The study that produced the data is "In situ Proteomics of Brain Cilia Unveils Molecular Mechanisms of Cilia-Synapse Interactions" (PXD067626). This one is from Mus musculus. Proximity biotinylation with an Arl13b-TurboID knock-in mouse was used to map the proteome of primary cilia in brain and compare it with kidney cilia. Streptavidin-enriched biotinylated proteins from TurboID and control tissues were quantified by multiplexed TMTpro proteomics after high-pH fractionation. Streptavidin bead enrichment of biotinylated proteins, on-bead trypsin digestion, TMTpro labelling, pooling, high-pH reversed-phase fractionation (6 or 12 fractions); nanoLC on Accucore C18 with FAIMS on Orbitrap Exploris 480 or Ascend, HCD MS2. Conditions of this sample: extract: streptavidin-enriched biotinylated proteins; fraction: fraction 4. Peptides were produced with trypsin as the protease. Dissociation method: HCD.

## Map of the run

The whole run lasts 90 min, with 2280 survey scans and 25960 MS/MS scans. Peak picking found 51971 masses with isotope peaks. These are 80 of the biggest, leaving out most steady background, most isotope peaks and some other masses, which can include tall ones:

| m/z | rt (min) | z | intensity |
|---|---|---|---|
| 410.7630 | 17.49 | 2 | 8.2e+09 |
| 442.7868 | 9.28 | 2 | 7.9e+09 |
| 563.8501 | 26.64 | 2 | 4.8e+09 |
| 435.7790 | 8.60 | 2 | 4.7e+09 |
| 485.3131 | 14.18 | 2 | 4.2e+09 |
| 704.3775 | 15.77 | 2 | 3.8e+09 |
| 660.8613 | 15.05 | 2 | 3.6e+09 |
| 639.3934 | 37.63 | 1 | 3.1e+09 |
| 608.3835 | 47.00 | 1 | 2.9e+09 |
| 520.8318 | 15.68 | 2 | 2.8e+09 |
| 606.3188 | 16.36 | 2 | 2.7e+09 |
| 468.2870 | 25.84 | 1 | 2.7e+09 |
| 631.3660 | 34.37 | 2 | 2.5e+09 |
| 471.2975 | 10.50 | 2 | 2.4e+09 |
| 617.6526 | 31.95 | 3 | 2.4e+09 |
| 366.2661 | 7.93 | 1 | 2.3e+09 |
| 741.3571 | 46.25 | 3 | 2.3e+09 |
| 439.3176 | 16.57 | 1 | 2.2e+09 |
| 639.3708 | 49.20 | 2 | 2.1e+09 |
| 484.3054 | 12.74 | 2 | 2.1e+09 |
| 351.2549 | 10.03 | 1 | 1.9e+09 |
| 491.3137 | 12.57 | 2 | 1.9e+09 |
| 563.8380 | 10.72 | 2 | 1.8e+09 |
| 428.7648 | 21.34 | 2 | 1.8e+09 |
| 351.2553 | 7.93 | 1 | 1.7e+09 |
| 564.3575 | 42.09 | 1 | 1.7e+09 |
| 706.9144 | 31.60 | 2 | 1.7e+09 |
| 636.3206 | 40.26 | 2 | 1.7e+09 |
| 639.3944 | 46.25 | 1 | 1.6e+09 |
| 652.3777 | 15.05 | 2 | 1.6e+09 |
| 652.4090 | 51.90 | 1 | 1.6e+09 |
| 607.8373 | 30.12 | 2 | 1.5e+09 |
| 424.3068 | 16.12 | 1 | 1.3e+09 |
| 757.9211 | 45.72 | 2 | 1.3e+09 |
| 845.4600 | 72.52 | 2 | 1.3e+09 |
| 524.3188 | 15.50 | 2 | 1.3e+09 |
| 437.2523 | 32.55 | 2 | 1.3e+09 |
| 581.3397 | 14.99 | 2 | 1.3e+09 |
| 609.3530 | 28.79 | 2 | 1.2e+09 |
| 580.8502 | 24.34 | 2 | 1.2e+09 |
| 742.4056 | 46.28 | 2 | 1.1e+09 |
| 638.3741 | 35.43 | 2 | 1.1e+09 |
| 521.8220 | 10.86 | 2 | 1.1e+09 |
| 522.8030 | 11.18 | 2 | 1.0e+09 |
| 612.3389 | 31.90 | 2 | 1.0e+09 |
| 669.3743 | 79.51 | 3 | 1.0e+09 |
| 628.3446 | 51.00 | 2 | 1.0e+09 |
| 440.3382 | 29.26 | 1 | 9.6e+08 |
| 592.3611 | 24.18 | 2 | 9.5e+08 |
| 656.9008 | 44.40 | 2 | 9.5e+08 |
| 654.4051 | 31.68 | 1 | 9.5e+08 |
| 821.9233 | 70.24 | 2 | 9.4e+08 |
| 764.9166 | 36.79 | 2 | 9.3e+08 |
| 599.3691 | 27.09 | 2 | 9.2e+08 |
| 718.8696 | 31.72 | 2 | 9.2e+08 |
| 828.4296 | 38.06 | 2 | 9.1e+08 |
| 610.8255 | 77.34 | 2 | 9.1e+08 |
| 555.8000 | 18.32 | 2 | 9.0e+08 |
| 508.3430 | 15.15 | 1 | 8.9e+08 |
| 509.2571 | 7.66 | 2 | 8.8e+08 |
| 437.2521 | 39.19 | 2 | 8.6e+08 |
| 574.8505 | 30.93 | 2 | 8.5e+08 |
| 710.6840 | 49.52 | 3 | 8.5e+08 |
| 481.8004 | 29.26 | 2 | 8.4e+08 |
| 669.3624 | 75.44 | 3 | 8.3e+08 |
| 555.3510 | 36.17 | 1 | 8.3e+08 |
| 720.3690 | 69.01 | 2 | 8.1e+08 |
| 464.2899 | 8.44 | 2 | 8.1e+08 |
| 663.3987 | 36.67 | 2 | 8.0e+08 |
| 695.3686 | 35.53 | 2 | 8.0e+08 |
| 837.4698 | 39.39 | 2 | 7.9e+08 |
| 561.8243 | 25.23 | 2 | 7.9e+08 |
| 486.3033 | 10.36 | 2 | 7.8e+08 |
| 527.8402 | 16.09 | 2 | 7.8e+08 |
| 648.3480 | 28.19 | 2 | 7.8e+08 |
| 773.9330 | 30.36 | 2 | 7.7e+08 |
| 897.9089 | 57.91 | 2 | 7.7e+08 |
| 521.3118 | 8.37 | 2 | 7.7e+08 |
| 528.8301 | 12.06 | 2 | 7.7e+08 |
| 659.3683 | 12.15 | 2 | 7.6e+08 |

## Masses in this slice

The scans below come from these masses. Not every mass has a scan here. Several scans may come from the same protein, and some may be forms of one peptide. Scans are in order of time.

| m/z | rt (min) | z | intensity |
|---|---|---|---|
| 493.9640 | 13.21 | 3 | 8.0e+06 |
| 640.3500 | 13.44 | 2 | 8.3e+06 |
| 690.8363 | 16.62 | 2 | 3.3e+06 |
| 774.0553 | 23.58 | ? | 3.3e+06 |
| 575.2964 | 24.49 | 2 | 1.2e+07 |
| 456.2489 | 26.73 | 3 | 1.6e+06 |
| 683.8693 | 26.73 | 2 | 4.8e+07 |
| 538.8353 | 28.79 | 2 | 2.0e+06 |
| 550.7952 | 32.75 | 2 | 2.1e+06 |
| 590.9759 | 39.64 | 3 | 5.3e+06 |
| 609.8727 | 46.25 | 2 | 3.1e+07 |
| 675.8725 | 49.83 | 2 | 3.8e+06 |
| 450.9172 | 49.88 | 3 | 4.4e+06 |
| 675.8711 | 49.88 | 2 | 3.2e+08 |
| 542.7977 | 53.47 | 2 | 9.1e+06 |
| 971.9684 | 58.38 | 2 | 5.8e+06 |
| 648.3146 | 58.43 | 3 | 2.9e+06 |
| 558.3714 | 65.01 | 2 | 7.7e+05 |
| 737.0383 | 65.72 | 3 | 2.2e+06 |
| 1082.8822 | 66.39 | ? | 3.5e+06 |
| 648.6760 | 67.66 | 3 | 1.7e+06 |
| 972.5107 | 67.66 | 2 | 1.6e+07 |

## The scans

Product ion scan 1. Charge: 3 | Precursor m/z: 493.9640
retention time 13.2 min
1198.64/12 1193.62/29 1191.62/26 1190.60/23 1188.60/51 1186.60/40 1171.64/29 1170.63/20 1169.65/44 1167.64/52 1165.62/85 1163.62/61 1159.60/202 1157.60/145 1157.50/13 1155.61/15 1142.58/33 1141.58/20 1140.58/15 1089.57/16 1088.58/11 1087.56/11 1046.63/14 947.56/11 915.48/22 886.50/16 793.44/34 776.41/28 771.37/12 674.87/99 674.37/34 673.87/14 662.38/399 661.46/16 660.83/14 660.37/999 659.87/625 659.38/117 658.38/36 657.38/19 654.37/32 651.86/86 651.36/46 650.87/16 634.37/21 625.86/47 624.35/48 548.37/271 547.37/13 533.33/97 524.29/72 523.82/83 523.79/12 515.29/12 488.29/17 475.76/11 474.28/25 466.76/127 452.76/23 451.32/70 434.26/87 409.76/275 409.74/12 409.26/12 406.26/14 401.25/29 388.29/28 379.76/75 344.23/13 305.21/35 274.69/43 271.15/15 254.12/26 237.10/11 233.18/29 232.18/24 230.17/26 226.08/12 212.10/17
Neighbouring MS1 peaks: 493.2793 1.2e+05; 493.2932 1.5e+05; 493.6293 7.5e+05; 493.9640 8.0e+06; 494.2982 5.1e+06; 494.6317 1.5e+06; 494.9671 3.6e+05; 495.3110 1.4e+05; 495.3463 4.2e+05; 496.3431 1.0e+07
What each peak is: y2++ at 274.69 | whole tag at 305.21 | y3-NH3++ at 344.23 | y4-NH3++ at 401.25 | a1 at 406.26 | y4++ at 409.76 | b1 at 434.26 | y1 at 451.32 | b5++ at 466.76 | y5++ at 474.28 | prec-NH3+++ at 488.29 | b6++ at 515.29 | y6++ at 523.82 | b2 at 533.33 | y2 at 548.37 | a3 at 634.37 | b4 at 776.41 | b5-NH3 at 915.48 | y5 at 947.56 | y6 at 1046.63
Likeliest peptide: [+304.2071]-EVENRPK[+304.2071]
Est. probability: 99%
Protein: N-chimaerin (Chn1, Q91V57)

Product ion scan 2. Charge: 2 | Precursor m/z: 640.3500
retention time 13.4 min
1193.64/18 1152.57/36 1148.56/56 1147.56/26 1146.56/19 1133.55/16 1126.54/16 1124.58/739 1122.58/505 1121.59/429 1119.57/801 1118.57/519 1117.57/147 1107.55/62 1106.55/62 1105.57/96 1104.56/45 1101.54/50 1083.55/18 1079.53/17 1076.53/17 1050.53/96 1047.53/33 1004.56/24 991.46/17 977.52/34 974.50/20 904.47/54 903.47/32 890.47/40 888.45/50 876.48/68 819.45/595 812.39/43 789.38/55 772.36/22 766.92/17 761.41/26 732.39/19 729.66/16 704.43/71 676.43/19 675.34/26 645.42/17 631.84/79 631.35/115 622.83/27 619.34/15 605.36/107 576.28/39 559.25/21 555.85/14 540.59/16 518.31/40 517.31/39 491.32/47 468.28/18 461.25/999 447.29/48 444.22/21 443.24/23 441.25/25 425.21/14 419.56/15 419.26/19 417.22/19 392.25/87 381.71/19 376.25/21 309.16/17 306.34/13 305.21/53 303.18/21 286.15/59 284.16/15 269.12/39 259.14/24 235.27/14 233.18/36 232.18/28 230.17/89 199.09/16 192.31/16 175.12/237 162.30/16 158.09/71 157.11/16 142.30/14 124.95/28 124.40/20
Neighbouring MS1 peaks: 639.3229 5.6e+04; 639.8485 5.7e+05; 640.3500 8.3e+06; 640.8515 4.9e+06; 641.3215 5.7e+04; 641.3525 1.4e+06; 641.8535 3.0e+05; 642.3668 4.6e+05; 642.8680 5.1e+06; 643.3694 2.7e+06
What each peak is: y1-H2O at 157.11 | y1-NH3 at 158.09 | y1 at 175.12 | y2-NH3 at 286.15 | y2 at 303.18 | whole tag at 305.21 | b1 at 392.25 | b2 at 491.32 | prec-H2O++ at 631.35 | prec-NH3++ at 631.84 | y7-NH3 at 772.36 | y7 at 789.38 | b6 at 876.48 | y8 at 888.45 | b7 at 977.52 | b8 at 1105.57
Likeliest peptide: [+304.2071]-SVPSNSTQR
Est. probability: 45%
Protein: Fanconi anemia group D2 protein homolog (Fancd2, Q3TLN3), if the peptide is right

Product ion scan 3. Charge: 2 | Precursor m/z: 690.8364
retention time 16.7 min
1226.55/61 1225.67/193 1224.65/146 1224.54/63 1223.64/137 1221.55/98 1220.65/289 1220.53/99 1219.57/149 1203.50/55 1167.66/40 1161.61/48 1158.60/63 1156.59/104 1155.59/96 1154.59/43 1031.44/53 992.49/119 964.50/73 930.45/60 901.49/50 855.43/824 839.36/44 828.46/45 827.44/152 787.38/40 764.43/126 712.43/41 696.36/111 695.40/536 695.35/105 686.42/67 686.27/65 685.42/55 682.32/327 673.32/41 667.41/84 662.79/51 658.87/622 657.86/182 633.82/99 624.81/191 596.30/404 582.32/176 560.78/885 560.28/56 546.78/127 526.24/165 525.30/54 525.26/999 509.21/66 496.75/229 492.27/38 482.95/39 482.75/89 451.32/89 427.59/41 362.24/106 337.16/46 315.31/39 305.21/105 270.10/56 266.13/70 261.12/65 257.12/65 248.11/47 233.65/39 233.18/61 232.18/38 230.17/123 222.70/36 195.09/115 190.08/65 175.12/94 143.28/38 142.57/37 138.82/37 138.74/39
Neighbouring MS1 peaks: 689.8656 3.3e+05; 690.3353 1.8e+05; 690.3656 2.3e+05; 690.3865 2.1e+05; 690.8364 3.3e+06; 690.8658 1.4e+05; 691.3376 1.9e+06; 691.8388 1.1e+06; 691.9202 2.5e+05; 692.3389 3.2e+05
What each peak is: y2 at 190.08 | int. HG at 195.09 | int. GAAG at 257.12 | y3 at 261.12 | int. HGA at 266.13 | whole tag at 305.21 | int. HGAA at 337.16 | b1 at 362.24 | b6++ at 496.75 | y6-NH3 at 509.21 | b7++ at 525.26 | b2 at 525.30 | y6 at 526.24 | b8++ at 560.78 | b3 at 582.32 | b9++ at 596.30 | b10++ at 624.81 | a4 at 667.41 | prec-NH3++ at 682.32 | y7 at 686.27 | b4 at 695.40 | a5 at 827.44 | b5 at 855.43 | a6 at 964.50 | b6 at 992.49
Likeliest peptide: [+304.2071]-GYGLC[+57.0215]HGAAGN
Est. probability: 99%
Protein: Glutathione S-transferase LANCL1 (Lancl1, O89112)

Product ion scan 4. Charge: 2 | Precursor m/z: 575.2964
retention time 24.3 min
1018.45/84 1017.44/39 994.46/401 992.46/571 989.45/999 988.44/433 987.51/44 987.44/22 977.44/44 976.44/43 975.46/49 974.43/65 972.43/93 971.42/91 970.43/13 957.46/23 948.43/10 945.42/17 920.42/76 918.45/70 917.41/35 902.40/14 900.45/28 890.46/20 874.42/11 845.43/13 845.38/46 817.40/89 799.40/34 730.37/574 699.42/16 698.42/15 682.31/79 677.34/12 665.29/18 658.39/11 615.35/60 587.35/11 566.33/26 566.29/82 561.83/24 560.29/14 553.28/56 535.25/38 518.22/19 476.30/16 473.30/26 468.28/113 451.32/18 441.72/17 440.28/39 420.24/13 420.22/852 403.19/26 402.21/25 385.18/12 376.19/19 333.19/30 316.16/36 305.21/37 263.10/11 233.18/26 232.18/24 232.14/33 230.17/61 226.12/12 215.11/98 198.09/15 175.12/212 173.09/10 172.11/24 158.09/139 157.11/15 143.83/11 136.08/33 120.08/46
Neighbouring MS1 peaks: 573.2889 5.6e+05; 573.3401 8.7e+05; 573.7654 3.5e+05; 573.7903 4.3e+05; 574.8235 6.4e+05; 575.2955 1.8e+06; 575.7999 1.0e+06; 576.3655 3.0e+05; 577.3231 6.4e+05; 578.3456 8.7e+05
What each peak is: imm F at 120.08 | imm Y at 136.08 | y1-H2O at 157.11 | y1-NH3 at 158.09 | y1 at 175.12 | y2-NH3 at 215.11 | y2 at 232.14 | int. FD at 263.10 | whole tag at 305.21 | y3-NH3 at 316.16 | y3 at 333.19 | y4-H2O at 402.21 | y4-NH3 at 403.19 | y4 at 420.22 | a1 at 440.28 | b1 at 468.28 | y5-NH3 at 518.22 | y5 at 535.25 | prec-H2O++ at 566.29 | a2 at 587.35 | b2 at 615.35 | y6-NH3 at 665.29 | y6 at 682.31 | b3 at 730.37 | b4-H2O at 799.40 | b4 at 817.40 | a5 at 890.46 | b5 at 918.45 | b6-H2O at 957.46
Likeliest peptide: [+304.2071]-YFDSTGR
Est. probability: 99%
Protein: Glutathione S-transferase LANCL1 (Lancl1, O89112)

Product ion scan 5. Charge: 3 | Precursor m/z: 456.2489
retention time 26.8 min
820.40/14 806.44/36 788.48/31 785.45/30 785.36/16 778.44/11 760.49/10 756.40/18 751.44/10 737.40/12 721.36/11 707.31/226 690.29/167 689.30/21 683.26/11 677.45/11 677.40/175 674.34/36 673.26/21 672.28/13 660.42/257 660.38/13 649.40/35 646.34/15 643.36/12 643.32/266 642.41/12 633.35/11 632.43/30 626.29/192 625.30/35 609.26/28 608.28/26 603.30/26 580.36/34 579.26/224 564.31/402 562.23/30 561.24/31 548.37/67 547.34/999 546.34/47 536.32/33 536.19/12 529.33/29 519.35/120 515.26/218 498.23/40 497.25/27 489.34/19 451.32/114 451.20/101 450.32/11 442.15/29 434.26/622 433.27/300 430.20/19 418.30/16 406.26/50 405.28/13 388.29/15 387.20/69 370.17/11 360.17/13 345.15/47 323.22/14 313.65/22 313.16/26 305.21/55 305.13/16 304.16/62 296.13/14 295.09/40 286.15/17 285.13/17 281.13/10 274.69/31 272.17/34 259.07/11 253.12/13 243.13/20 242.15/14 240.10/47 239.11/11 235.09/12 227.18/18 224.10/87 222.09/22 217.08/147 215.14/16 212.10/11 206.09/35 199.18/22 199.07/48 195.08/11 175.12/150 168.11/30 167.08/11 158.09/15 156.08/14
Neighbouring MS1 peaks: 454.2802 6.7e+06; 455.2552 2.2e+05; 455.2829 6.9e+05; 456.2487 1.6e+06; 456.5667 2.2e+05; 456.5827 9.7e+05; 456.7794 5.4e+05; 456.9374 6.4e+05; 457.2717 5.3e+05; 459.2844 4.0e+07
What each peak is: y1-NH3 at 158.09 | y1 at 175.12 | int. LL-CO at 199.18 | int. LL at 227.18 | int. LQ at 242.15 | y4-H2O++ at 281.13 | y2-H2O at 286.15 | y2 at 304.16 | whole tag at 305.21 | y5-H2O++ at 345.15 | y3-CH4SO at 387.20 | a1 at 406.26 | b1 at 434.26 | y3 at 451.20 | y4-CH4SO at 515.26 | a2 at 519.35 | b2-H2O at 529.33 | b2 at 547.34 | y4-H2O at 561.24 | y4-NH3 at 562.23 | y4 at 579.26 | a3 at 632.43 | b3-H2O at 642.41 | y5-CH4SO at 643.32 | b3 at 660.42 | y5-H2O at 689.30 | y5-NH3 at 690.29 | y5 at 707.31 | y6-CH4SO at 756.40 | a4 at 760.49 | b4 at 788.48 | y6 at 820.40
Likeliest peptide: [+304.2071]-ELLQQM[+15.9949]ER
Est. probability: 99%
Protein: Glutathione S-transferase LANCL1 (Lancl1, O89112)

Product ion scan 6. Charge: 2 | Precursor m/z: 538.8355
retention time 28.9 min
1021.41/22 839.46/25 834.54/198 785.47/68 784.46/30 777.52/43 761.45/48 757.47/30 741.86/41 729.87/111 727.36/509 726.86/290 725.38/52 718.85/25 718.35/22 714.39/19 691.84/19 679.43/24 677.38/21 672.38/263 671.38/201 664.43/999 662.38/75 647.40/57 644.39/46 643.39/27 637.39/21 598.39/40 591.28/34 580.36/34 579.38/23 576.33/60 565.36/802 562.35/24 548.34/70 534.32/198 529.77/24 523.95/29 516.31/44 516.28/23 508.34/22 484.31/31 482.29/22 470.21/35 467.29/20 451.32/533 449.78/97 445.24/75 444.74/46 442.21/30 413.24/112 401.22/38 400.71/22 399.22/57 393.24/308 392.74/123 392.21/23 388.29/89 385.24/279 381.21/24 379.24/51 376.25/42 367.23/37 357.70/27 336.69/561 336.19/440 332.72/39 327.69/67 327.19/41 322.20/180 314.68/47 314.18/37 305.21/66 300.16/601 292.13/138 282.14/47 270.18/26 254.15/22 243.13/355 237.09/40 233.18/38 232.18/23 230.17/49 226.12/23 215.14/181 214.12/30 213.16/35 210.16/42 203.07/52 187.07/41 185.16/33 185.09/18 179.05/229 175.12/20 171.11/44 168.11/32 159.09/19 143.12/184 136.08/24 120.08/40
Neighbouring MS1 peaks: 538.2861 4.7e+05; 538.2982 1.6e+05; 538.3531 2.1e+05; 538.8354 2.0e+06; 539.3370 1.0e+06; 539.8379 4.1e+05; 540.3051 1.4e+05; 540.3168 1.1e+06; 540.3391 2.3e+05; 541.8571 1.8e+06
What each peak is: a2 at 215.14 | b2 at 243.13 | int. GIV at 270.18 | b3-H2O at 282.14 | b3 at 300.16 | whole tag at 305.21 | a4 at 385.24 | int. EGIV at 399.22 | b4 at 413.24 | y1 at 451.32 | y6++ at 482.29 | y2-NH3 at 548.34 | y2 at 565.36 | y3-NH3 at 647.40 | y3 at 664.43 | y4 at 777.52 | y5 at 834.54
Likeliest peptide: LEGIVNK[+304.2071]
Est. probability: 99%
Protein: 26S proteasome non-ATPase regulatory subunit 1 (Psmd1, Q3TXS7)

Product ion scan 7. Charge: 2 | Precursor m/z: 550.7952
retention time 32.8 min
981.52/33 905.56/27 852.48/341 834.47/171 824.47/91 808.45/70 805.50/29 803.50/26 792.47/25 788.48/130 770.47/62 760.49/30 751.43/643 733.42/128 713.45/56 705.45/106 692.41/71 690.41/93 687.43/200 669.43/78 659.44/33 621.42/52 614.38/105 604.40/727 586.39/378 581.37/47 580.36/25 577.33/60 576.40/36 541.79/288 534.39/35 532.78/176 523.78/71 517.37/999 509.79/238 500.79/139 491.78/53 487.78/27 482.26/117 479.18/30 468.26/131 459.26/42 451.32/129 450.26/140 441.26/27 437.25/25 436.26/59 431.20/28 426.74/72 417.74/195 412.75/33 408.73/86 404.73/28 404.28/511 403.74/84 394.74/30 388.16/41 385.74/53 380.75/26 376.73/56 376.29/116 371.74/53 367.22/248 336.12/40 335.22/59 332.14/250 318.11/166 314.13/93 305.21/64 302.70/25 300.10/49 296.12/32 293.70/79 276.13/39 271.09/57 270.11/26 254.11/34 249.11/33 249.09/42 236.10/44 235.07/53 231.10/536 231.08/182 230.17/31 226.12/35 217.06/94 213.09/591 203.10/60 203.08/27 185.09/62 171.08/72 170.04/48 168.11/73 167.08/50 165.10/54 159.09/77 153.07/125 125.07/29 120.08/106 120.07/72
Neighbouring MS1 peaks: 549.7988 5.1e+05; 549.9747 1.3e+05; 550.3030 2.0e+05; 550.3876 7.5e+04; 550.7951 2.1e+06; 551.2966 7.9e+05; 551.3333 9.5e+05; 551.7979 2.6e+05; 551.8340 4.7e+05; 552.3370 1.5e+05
What each peak is: y1 at 120.07 | int. SM[+15.9949]-H2O at 217.06 | int. M[+15.9949]T-H2O at 231.08 | y2-H2O at 231.10 | int. SM[+15.9949] at 235.07 | int. M[+15.9949]T at 249.09 | y2 at 249.11 | whole tag at 305.21 | int. SM[+15.9949]T-H2O at 318.11 | y3-H2O at 332.14 | int. SM[+15.9949]T at 336.12 | a1 at 376.29 | b1 at 404.28 | y4-H2O at 479.18 | b2 at 517.37 | prec-H2O++ at 541.79 | a3 at 576.40 | b3-H2O at 586.39 | b3 at 604.40 | b4-CH4SO at 687.43 | b4-H2O at 733.42 | b4 at 751.43 | b5-CH4SO at 788.48 | b5-H2O at 834.47 | b5 at 852.48 | b6 at 981.52
Likeliest peptide: [+304.2071]-VLSM[+15.9949]TET
Est. probability: 99%
Protein: 26S proteasome non-ATPase regulatory subunit 1 (Psmd1, Q3TXS7)

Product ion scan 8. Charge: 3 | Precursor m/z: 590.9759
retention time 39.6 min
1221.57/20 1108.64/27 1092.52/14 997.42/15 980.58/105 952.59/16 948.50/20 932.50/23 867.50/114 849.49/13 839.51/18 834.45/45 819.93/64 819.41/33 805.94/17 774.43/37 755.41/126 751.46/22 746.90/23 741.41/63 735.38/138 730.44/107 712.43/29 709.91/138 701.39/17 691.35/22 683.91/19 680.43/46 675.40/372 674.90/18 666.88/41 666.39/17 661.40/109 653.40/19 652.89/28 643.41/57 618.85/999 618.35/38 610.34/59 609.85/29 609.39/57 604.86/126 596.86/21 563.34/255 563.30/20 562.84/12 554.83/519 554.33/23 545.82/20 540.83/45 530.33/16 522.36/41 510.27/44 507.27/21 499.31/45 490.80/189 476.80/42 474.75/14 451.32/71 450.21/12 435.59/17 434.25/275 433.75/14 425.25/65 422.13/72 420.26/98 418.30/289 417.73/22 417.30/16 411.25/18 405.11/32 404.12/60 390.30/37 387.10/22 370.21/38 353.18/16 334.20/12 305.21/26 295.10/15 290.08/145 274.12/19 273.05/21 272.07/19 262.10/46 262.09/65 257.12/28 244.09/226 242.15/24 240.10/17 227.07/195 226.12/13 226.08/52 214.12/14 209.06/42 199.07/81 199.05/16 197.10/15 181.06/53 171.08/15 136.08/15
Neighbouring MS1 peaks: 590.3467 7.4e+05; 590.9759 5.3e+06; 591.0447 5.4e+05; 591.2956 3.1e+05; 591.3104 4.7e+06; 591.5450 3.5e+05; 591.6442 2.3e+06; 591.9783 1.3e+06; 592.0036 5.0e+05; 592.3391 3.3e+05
What each peak is: int. PQ at 226.12 | int. IQ at 242.15 | y2-H2O at 244.09 | int. QQ at 257.12 | int. C[+57.0215]E-CO at 262.09 | y2 at 262.10 | int. C[+57.0215]E-H2O at 272.07 | int. IC[+57.0215] at 274.12 | int. C[+57.0215]E at 290.08 | whole tag at 305.21 | int. IQQ at 370.21 | a1 at 390.30 | y3-H2O at 404.12 | y3-NH3 at 405.11 | b1 at 418.30 | y3 at 422.13 | b5-H2O++ at 425.25 | b5++ at 434.25 | int. PQSH at 450.21 | b6++ at 490.80 | b7-H2O++ at 545.82 | b7++ at 554.83 | int. PQSHI at 563.30 | b8-H2O++ at 609.85 | b8-NH3++ at 610.34 | b8++ at 618.85 | b3 at 643.41 | b9-H2O++ at 666.39 | b9-NH3++ at 666.88 | b9++ at 675.40 | int. PQSHIQ at 691.35 | b4-H2O at 712.43 | b4 at 730.44 | b10-NH3++ at 746.90 | b10++ at 755.41 | b11++ at 819.93 | a5 at 839.51 | b5-H2O at 849.49 | b5 at 867.50 | a6 at 952.59 | b6 at 980.58 | b7 at 1108.64
Likeliest peptide: [+304.2071]-IPQSHIQQIC[+57.0215]EN
Est. probability: 99%
Protein: Glutathione S-transferase LANCL1 (Lancl1, O89112)

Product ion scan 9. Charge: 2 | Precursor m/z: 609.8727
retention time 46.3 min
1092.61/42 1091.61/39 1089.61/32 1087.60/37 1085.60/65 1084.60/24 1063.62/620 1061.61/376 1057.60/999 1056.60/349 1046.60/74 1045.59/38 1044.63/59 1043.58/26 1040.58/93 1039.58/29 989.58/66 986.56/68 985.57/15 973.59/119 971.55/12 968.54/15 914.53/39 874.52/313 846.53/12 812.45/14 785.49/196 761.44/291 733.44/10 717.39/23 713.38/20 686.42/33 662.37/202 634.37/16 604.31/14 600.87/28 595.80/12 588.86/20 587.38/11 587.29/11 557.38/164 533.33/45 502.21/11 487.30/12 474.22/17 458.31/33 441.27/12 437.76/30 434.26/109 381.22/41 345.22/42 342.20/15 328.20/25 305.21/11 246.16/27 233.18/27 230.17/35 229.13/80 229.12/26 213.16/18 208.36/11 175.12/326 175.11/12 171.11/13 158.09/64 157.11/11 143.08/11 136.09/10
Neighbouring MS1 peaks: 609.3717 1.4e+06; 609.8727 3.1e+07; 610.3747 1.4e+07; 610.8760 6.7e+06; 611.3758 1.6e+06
What each peak is: y1-H2O at 157.11 | y1-NH3 at 158.09 | y1 at 175.12 | y2-NH3 at 229.13 | y2 at 246.16 | whole tag at 305.21 | y3-NH3 at 328.20 | int. EVL at 342.20 | y3 at 345.22 | b1 at 434.26 | int. VEVL at 441.27 | y4 at 458.31 | b2 at 533.33 | y5 at 557.38 | prec-H2O++ at 600.87 | a3 at 634.37 | b3 at 662.37 | y6 at 686.42 | a4 at 733.44 | b4 at 761.44 | y7 at 785.49 | a5 at 846.53 | b5 at 874.52 | b6 at 973.59 | b7 at 1044.63
Likeliest peptide: [+304.2071]-EVEVLVAR
Est. probability: 99%
Protein: Brevican core protein (Bcan, Q61361)

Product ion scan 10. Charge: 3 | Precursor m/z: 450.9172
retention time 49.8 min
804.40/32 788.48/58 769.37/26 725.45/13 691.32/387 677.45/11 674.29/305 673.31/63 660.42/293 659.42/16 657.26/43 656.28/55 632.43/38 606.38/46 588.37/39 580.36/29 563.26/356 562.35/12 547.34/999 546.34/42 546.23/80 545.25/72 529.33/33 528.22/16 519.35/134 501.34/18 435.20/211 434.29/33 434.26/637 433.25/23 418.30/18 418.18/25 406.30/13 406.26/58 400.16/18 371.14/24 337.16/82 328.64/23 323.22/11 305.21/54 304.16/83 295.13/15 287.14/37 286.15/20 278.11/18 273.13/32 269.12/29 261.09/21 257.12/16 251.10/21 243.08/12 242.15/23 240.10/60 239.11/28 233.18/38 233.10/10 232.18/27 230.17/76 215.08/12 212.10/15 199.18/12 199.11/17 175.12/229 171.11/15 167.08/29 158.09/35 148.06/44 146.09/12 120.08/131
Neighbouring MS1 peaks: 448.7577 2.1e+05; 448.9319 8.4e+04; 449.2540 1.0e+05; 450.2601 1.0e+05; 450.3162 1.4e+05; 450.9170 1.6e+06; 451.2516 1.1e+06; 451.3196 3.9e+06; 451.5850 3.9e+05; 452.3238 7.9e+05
Relative to scan 5, this peptide measures about 16.00 Da lighter. Shared peaks include that scan's b1, b2, b3, b4, y1 and y2. Moved by the same mass: that scan's y3 to 435.20, y4 to 563.26, y5 to 691.32, y6 to 804.40.
What each peak is: y1-NH3 at 158.09 | y1 at 175.12 | int. ME-CO at 233.10 | int. LQ at 242.15 | int. ME-H2O at 243.08 | int. QQ at 257.12 | int. ME at 261.09 | y4-H2O++ at 273.13 | y2-H2O at 286.15 | y2-NH3 at 287.14 | y2 at 304.16 | whole tag at 305.21 | y5-H2O++ at 337.16 | a1 at 406.26 | y3-NH3 at 418.18 | b1 at 434.26 | y3 at 435.20 | a2 at 519.35 | b2-H2O at 529.33 | y4-H2O at 545.25 | y4-NH3 at 546.23 | b2 at 547.34 | y4 at 563.26 | a3 at 632.43 | b3 at 660.42 | y5-H2O at 673.31 | y5-NH3 at 674.29 | y5 at 691.32 | b4 at 788.48 | y6 at 804.40
Likeliest peptide: [+304.2071]-ELLQQMER
Est. probability: 99%
Protein: Glutathione S-transferase LANCL1 (Lancl1, O89112)

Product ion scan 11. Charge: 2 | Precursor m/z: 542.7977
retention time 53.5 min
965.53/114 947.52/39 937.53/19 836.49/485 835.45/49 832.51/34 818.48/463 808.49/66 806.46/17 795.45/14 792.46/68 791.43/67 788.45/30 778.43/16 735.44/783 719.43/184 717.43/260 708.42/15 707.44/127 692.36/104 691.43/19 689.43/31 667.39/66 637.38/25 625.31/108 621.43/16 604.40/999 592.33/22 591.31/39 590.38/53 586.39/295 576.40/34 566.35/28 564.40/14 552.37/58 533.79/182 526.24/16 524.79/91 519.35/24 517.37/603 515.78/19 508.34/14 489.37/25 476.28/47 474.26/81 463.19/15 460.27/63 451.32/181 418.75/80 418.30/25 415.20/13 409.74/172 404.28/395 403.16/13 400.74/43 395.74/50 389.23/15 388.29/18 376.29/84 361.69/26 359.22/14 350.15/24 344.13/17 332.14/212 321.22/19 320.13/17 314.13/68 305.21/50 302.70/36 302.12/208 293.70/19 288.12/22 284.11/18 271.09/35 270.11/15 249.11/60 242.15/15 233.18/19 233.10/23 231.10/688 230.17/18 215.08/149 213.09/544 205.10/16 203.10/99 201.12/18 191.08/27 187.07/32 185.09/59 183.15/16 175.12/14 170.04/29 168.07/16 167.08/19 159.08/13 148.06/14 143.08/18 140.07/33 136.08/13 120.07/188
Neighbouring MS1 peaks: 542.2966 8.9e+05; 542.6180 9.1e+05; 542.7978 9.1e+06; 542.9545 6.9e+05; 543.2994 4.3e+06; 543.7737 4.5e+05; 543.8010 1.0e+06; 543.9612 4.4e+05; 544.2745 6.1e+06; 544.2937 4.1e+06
Relative to scan 7, the neutral mass is about 16.00 Da lighter. Shared peaks include scan 7's b1, b2, b3, y1 and y2. Moved by the same mass: scan 7's b4 to 735.44, b5 to 836.49, b6 to 965.53.
What each peak is: y1 at 120.07 | int. LS at 201.12 | int. MT-CO at 205.10 | int. MT-H2O at 215.08 | y2-H2O at 231.10 | int. MT at 233.10 | y2 at 249.11 | int. SMT-H2O at 302.12 | whole tag at 305.21 | int. SMT at 320.13 | y3-H2O at 332.14 | y3 at 350.15 | a1 at 376.29 | b1 at 404.28 | y4-H2O at 463.19 | a2 at 489.37 | b2 at 517.37 | prec-H2O++ at 533.79 | a3 at 576.40 | b3-H2O at 586.39 | b3 at 604.40 | a4 at 707.44 | b4-H2O at 717.43 | b4 at 735.44 | a5 at 808.49 | b5-H2O at 818.48 | b5 at 836.49 | a6 at 937.53 | b6-H2O at 947.52 | b6 at 965.53
Likeliest peptide: [+304.2071]-VLSMTET
Est. probability: 99%
Protein: 26S proteasome non-ATPase regulatory subunit 1 (Psmd1, Q3TXS7)

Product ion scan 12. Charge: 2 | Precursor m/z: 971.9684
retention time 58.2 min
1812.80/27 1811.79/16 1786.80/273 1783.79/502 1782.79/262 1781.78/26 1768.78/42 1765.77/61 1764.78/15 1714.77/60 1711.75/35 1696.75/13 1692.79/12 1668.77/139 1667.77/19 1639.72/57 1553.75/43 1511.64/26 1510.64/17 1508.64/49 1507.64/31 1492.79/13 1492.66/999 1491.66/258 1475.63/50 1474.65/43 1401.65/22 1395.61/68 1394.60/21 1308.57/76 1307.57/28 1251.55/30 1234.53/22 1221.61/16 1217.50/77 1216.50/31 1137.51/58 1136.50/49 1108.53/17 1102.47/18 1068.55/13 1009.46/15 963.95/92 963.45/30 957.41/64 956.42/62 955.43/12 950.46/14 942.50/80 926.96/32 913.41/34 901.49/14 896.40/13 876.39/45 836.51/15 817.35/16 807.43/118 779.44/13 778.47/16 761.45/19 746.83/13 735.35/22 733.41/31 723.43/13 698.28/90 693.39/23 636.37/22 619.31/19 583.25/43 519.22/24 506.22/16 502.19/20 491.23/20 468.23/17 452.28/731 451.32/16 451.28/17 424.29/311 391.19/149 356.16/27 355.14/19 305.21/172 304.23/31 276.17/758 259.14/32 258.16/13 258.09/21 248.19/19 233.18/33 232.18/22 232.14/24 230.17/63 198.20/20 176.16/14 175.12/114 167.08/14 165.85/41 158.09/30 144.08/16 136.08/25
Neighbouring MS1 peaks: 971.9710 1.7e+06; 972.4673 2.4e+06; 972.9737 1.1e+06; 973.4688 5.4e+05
What each peak is: imm Y at 136.08 | y1-NH3 at 158.09 | y1 at 175.12 | y2-H2O at 258.16 | y2-NH3 at 259.14 | y2 at 276.17 | whole tag at 305.21 | int. PPC[+57.0215] at 355.14 | int. PSGN at 356.16 | y3 at 391.19 | a1 at 424.29 | b1 at 452.28 | int. PPC[+57.0215]L at 468.23 | y4 at 506.22 | int. PSGNY at 519.22 | int. PPC[+57.0215]LD at 583.25 | y5 at 619.31 | b3 at 636.37 | b4 at 693.39 | int. PPC[+57.0215]LDD at 698.28 | a5 at 779.44 | b5 at 807.43 | y7 at 876.39 | y8-H2O at 955.43 | y8-NH3 at 956.42 | y8-NH3 M+1 at 957.41 | prec-NH3++ at 963.45 | y9 at 1136.50 | y9 M+1 at 1137.51 | y11 at 1307.57 | y12 at 1394.60 | y13 at 1491.66 | b12 at 1667.77
Likeliest peptide: [+304.2071]-FPSGNYPPC[+57.0215]LDDTR
Est. probability: 99%
Protein: Glutathione S-transferase LANCL1 (Lancl1, O89112)

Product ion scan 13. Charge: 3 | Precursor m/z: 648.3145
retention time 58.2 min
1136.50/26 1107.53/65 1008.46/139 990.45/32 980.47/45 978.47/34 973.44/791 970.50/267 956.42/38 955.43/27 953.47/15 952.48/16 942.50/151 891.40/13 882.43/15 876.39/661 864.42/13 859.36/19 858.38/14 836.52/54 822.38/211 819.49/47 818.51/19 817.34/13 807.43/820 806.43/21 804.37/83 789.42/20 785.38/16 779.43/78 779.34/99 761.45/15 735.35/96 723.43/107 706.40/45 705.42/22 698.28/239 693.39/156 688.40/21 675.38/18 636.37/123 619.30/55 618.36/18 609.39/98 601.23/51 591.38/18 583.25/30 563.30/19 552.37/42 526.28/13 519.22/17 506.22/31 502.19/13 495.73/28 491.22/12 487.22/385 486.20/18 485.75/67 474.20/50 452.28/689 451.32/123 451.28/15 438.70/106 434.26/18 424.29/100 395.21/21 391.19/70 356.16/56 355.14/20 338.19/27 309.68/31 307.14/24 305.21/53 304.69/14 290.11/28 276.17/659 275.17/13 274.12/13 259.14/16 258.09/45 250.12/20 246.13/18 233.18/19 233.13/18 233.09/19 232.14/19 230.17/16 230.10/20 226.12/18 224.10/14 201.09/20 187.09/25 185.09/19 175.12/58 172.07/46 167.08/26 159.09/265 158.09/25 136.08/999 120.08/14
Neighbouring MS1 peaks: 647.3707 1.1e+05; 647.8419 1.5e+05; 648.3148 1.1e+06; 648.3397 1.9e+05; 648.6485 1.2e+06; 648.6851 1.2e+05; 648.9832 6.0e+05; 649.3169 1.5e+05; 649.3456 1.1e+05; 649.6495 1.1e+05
The same neutral mass as scan 12, at another charge and at about the same time. Shared peaks include scan 12's b5, y1, y2, y3, y4, y5, y7 and y9.
What each peak is: imm F at 120.08 | imm Y at 136.08 | y1-NH3 at 158.09 | int. PS-H2O at 167.08 | int. GN at 172.07 | y1 at 175.12 | int. PS at 185.09 | int. PC[+57.0215]-CO at 230.10 | int. C[+57.0215]L-CO at 246.13 | int. PC[+57.0215] at 258.09 | y2-NH3 at 259.14 | int. C[+57.0215]L at 274.12 | y2 at 276.17 | whole tag at 305.21 | int. PPC[+57.0215] at 355.14 | int. PSGN at 356.16 | y3 at 391.19 | a1 at 424.29 | y7++ at 438.70 | b1 at 452.28 | int. PC[+57.0215]LD at 486.20 | y8++ at 487.22 | y4 at 506.22 | int. PSGNY at 519.22 | int. PPC[+57.0215]LD at 583.25 | int. PC[+57.0215]LDD at 601.23 | b3-H2O at 618.36 | y5 at 619.30 | b3 at 636.37 | b4-H2O at 675.38 | b4 at 693.39 | int. PPC[+57.0215]LDD at 698.28 | y6 at 779.34 | a5 at 779.43 | b5-H2O at 789.42 | b5 at 807.43 | y7-H2O at 858.38 | y7-NH3 at 859.36 | y7 at 876.39 | a6 at 942.50 | b6-H2O at 952.48 | b6-NH3 at 953.47 | y8-H2O at 955.43 | y8-NH3 at 956.42 | b6 at 970.50 | y8 at 973.44 | y9 at 1136.50
Likeliest peptide: [+304.2071]-FPSGNYPPC[+57.0215]LDDTR
Est. probability: 99%
Protein: Glutathione S-transferase LANCL1 (Lancl1, O89112)

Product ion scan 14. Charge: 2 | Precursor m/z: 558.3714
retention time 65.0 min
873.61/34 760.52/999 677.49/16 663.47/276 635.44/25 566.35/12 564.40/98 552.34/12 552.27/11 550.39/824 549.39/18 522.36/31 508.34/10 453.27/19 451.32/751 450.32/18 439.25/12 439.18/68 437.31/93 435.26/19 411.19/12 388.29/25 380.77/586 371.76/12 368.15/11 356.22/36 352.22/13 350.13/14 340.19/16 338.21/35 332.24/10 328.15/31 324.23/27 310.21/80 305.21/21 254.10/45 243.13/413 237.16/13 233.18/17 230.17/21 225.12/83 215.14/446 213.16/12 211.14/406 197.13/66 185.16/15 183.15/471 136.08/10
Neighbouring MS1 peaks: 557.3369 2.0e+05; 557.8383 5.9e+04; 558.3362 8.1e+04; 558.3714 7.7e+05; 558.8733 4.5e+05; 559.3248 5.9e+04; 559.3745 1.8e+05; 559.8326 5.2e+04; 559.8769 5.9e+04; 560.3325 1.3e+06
What each peak is: int. LP-CO at 183.15 | int. LV-CO at 185.16 | int. LP at 211.14 | int. LV at 213.16 | a2 at 215.14 | b2-H2O at 225.12 | b2 at 243.13 | whole tag at 305.21 | int. PLV at 310.21 | int. ILP at 324.23 | b3-H2O at 338.21 | b3 at 356.22 | y4++ at 380.77 | b4-H2O at 435.26 | y5++ at 437.31 | y1 at 451.32 | b4 at 453.27 | y2 at 550.39 | b5 at 566.35 | y3 at 663.47 | y4 at 760.52 | y5 at 873.61
Likeliest peptide: EILPLVK[+304.2071]
Est. probability: 98%
Protein: Serine/threonine-protein phosphatase 4 regulatory subunit 4 (Ppp4r4, Q8C0Y0)

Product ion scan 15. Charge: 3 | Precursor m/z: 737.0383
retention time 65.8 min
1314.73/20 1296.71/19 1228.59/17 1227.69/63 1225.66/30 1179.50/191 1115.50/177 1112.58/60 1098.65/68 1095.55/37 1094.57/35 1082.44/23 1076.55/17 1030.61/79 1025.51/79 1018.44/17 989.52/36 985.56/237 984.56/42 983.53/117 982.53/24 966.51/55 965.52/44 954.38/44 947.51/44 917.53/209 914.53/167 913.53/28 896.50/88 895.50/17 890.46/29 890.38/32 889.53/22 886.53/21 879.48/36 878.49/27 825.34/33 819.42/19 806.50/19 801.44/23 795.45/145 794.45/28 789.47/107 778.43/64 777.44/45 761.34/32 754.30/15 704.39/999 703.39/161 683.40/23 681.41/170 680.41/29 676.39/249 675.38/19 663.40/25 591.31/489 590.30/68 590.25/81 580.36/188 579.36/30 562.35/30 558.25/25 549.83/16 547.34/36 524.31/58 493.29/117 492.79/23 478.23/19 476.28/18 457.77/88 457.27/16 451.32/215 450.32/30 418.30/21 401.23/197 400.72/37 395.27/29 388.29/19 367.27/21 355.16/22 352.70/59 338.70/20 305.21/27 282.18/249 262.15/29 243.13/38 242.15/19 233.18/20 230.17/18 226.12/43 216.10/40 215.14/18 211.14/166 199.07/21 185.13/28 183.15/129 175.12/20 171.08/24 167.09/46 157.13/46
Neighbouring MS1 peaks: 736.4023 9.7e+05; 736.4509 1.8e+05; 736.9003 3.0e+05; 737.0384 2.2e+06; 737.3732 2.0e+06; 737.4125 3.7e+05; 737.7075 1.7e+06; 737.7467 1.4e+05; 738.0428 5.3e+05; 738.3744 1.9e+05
What each peak is: y1 at 175.12 | y2 at 262.15 | whole tag at 305.21 | b1 at 418.30 | y4 at 478.23 | b2 at 547.34 | y10-CH4SO++ at 558.25 | y10++ at 590.25 | b3 at 676.39 | y6 at 754.30 | y7-CH4SO at 761.34 | b4 at 789.47 | y7 at 825.34 | a5 at 889.53 | y8-CH4SO at 890.38 | b5 at 917.53 | y8 at 954.38 | y9-CH4SO at 1018.44 | b6 at 1030.61 | y9 at 1082.44 | y10-CH4SO at 1115.50 | y10 at 1179.50 | y11-CH4SO at 1228.59
Likeliest peptide: [+304.2071]-LEELQLPQEAM[+15.9949]ESESR
Est. probability: 99%
Protein: Brevican core protein (Bcan, Q61361)

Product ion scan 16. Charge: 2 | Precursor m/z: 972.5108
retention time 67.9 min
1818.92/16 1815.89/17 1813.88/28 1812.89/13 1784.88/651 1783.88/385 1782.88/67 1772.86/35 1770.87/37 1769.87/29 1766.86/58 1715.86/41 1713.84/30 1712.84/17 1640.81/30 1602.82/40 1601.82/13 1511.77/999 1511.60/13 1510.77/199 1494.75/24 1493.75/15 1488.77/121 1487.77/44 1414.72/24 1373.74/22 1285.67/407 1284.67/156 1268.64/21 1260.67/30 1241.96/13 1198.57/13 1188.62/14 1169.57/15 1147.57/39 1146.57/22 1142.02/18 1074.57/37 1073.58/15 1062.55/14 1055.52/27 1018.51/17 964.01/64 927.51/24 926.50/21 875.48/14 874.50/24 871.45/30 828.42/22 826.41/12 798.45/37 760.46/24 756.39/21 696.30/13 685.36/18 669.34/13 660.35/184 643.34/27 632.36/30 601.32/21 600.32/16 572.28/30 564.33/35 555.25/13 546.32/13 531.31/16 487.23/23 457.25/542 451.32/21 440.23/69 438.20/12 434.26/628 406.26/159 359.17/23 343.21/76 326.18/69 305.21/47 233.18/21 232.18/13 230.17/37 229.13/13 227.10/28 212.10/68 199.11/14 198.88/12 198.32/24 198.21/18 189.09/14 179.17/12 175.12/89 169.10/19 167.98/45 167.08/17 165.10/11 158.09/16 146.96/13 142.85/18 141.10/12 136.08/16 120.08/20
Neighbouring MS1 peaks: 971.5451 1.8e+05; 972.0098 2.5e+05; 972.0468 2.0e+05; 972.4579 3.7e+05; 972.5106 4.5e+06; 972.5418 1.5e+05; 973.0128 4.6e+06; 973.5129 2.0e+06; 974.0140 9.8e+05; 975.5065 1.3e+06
What each peak is: imm F at 120.08 | y1-NH3 at 158.09 | y1 at 175.12 | y2-NH3 at 229.13 | whole tag at 305.21 | y3-NH3 at 326.18 | y3 at 343.21 | int. PNF at 359.17 | a1 at 406.26 | b1 at 434.26 | int. PEPN at 438.20 | y4-NH3 at 440.23 | y4 at 457.25 | int. PNFQ at 487.23 | b2 at 531.31 | y5-NH3 at 555.25 | y5 at 572.28 | int. PNFQL at 600.32 | a3 at 632.36 | b3 at 660.35 | y6 at 685.36 | y7 at 798.45 | b5 at 871.45 | y8 at 926.50 | y8 M+1 at 927.51 | b6 at 1018.51 | y9 at 1073.58 | b7 at 1146.57 | y11 at 1284.67 | b10 at 1487.77 | y13 at 1510.77 | b11 at 1601.82
Likeliest peptide: [+304.2071]-EPEPNFQLLDNPAR
Est. probability: 99%
Protein: 26S proteasome non-ATPase regulatory subunit 1 (Psmd1, Q3TXS7)

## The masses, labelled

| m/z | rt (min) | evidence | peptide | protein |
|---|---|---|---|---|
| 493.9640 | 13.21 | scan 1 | [+304.2071]-EVENRPK[+304.2071] | Chn1 |
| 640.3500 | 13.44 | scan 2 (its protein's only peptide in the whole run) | [+304.2071]-SVPSNSTQR (only a guess) | Fancd2, if the peptide is right (rests on one peptide) |
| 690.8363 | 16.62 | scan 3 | [+304.2071]-GYGLC[+57.0215]HGAAGN | Lancl1 |
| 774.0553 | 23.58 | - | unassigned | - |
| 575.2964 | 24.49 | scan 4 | [+304.2071]-YFDSTGR | Lancl1 |
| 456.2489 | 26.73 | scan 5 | [+304.2071]-ELLQQM[+15.9949]ER | Lancl1 |
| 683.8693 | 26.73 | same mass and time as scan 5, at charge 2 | [+304.2071]-ELLQQM[+15.9949]ER | Lancl1 |
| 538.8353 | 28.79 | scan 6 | LEGIVNK[+304.2071] | Psmd1 |
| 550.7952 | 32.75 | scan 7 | [+304.2071]-VLSM[+15.9949]TET | Psmd1 |
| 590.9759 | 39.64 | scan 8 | [+304.2071]-IPQSHIQQIC[+57.0215]EN | Lancl1 |
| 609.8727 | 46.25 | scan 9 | [+304.2071]-EVEVLVAR | Bcan |
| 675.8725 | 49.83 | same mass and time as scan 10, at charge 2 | [+304.2071]-ELLQQMER | Lancl1 |
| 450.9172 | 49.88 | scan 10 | [+304.2071]-ELLQQMER | Lancl1 |
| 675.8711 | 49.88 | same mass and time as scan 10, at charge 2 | [+304.2071]-ELLQQMER | Lancl1 |
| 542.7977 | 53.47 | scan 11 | [+304.2071]-VLSMTET | Psmd1 |
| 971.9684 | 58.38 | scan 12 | [+304.2071]-FPSGNYPPC[+57.0215]LDDTR | Lancl1 |
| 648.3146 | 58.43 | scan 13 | [+304.2071]-FPSGNYPPC[+57.0215]LDDTR | Lancl1 |
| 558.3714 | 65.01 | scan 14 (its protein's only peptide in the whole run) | EILPLVK[+304.2071] | Ppp4r4 (rests on one peptide) |
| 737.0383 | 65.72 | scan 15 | [+304.2071]-LEELQLPQEAM[+15.9949]ESESR | Bcan |
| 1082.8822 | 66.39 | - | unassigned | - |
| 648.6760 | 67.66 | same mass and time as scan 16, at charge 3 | [+304.2071]-EPEPNFQLLDNPAR | Psmd1 |
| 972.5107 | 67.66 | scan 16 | [+304.2071]-EPEPNFQLLDNPAR | Psmd1 |

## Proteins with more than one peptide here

- Scans 3, 4, 5, 8, 10, 12 and 13: 5 peptides of Glutathione S-transferase LANCL1 (Lancl1, O89112). These scans cover residues 21-27, 42-49, 174-185, 256-269 and 318-328 of its 399 residues.
- Scans 6, 7, 11 and 16: 3 peptides of 26S proteasome non-ATPase regulatory subunit 1 (Psmd1, Q3TXS7). These scans cover residues 130-136, 870-883 and 891-897 of its 953 residues.
- Scans 9 and 15: 2 peptides of Brevican core protein (Bcan, Q61361). These scans cover residues 86-93 and 382-397 of its 883 residues.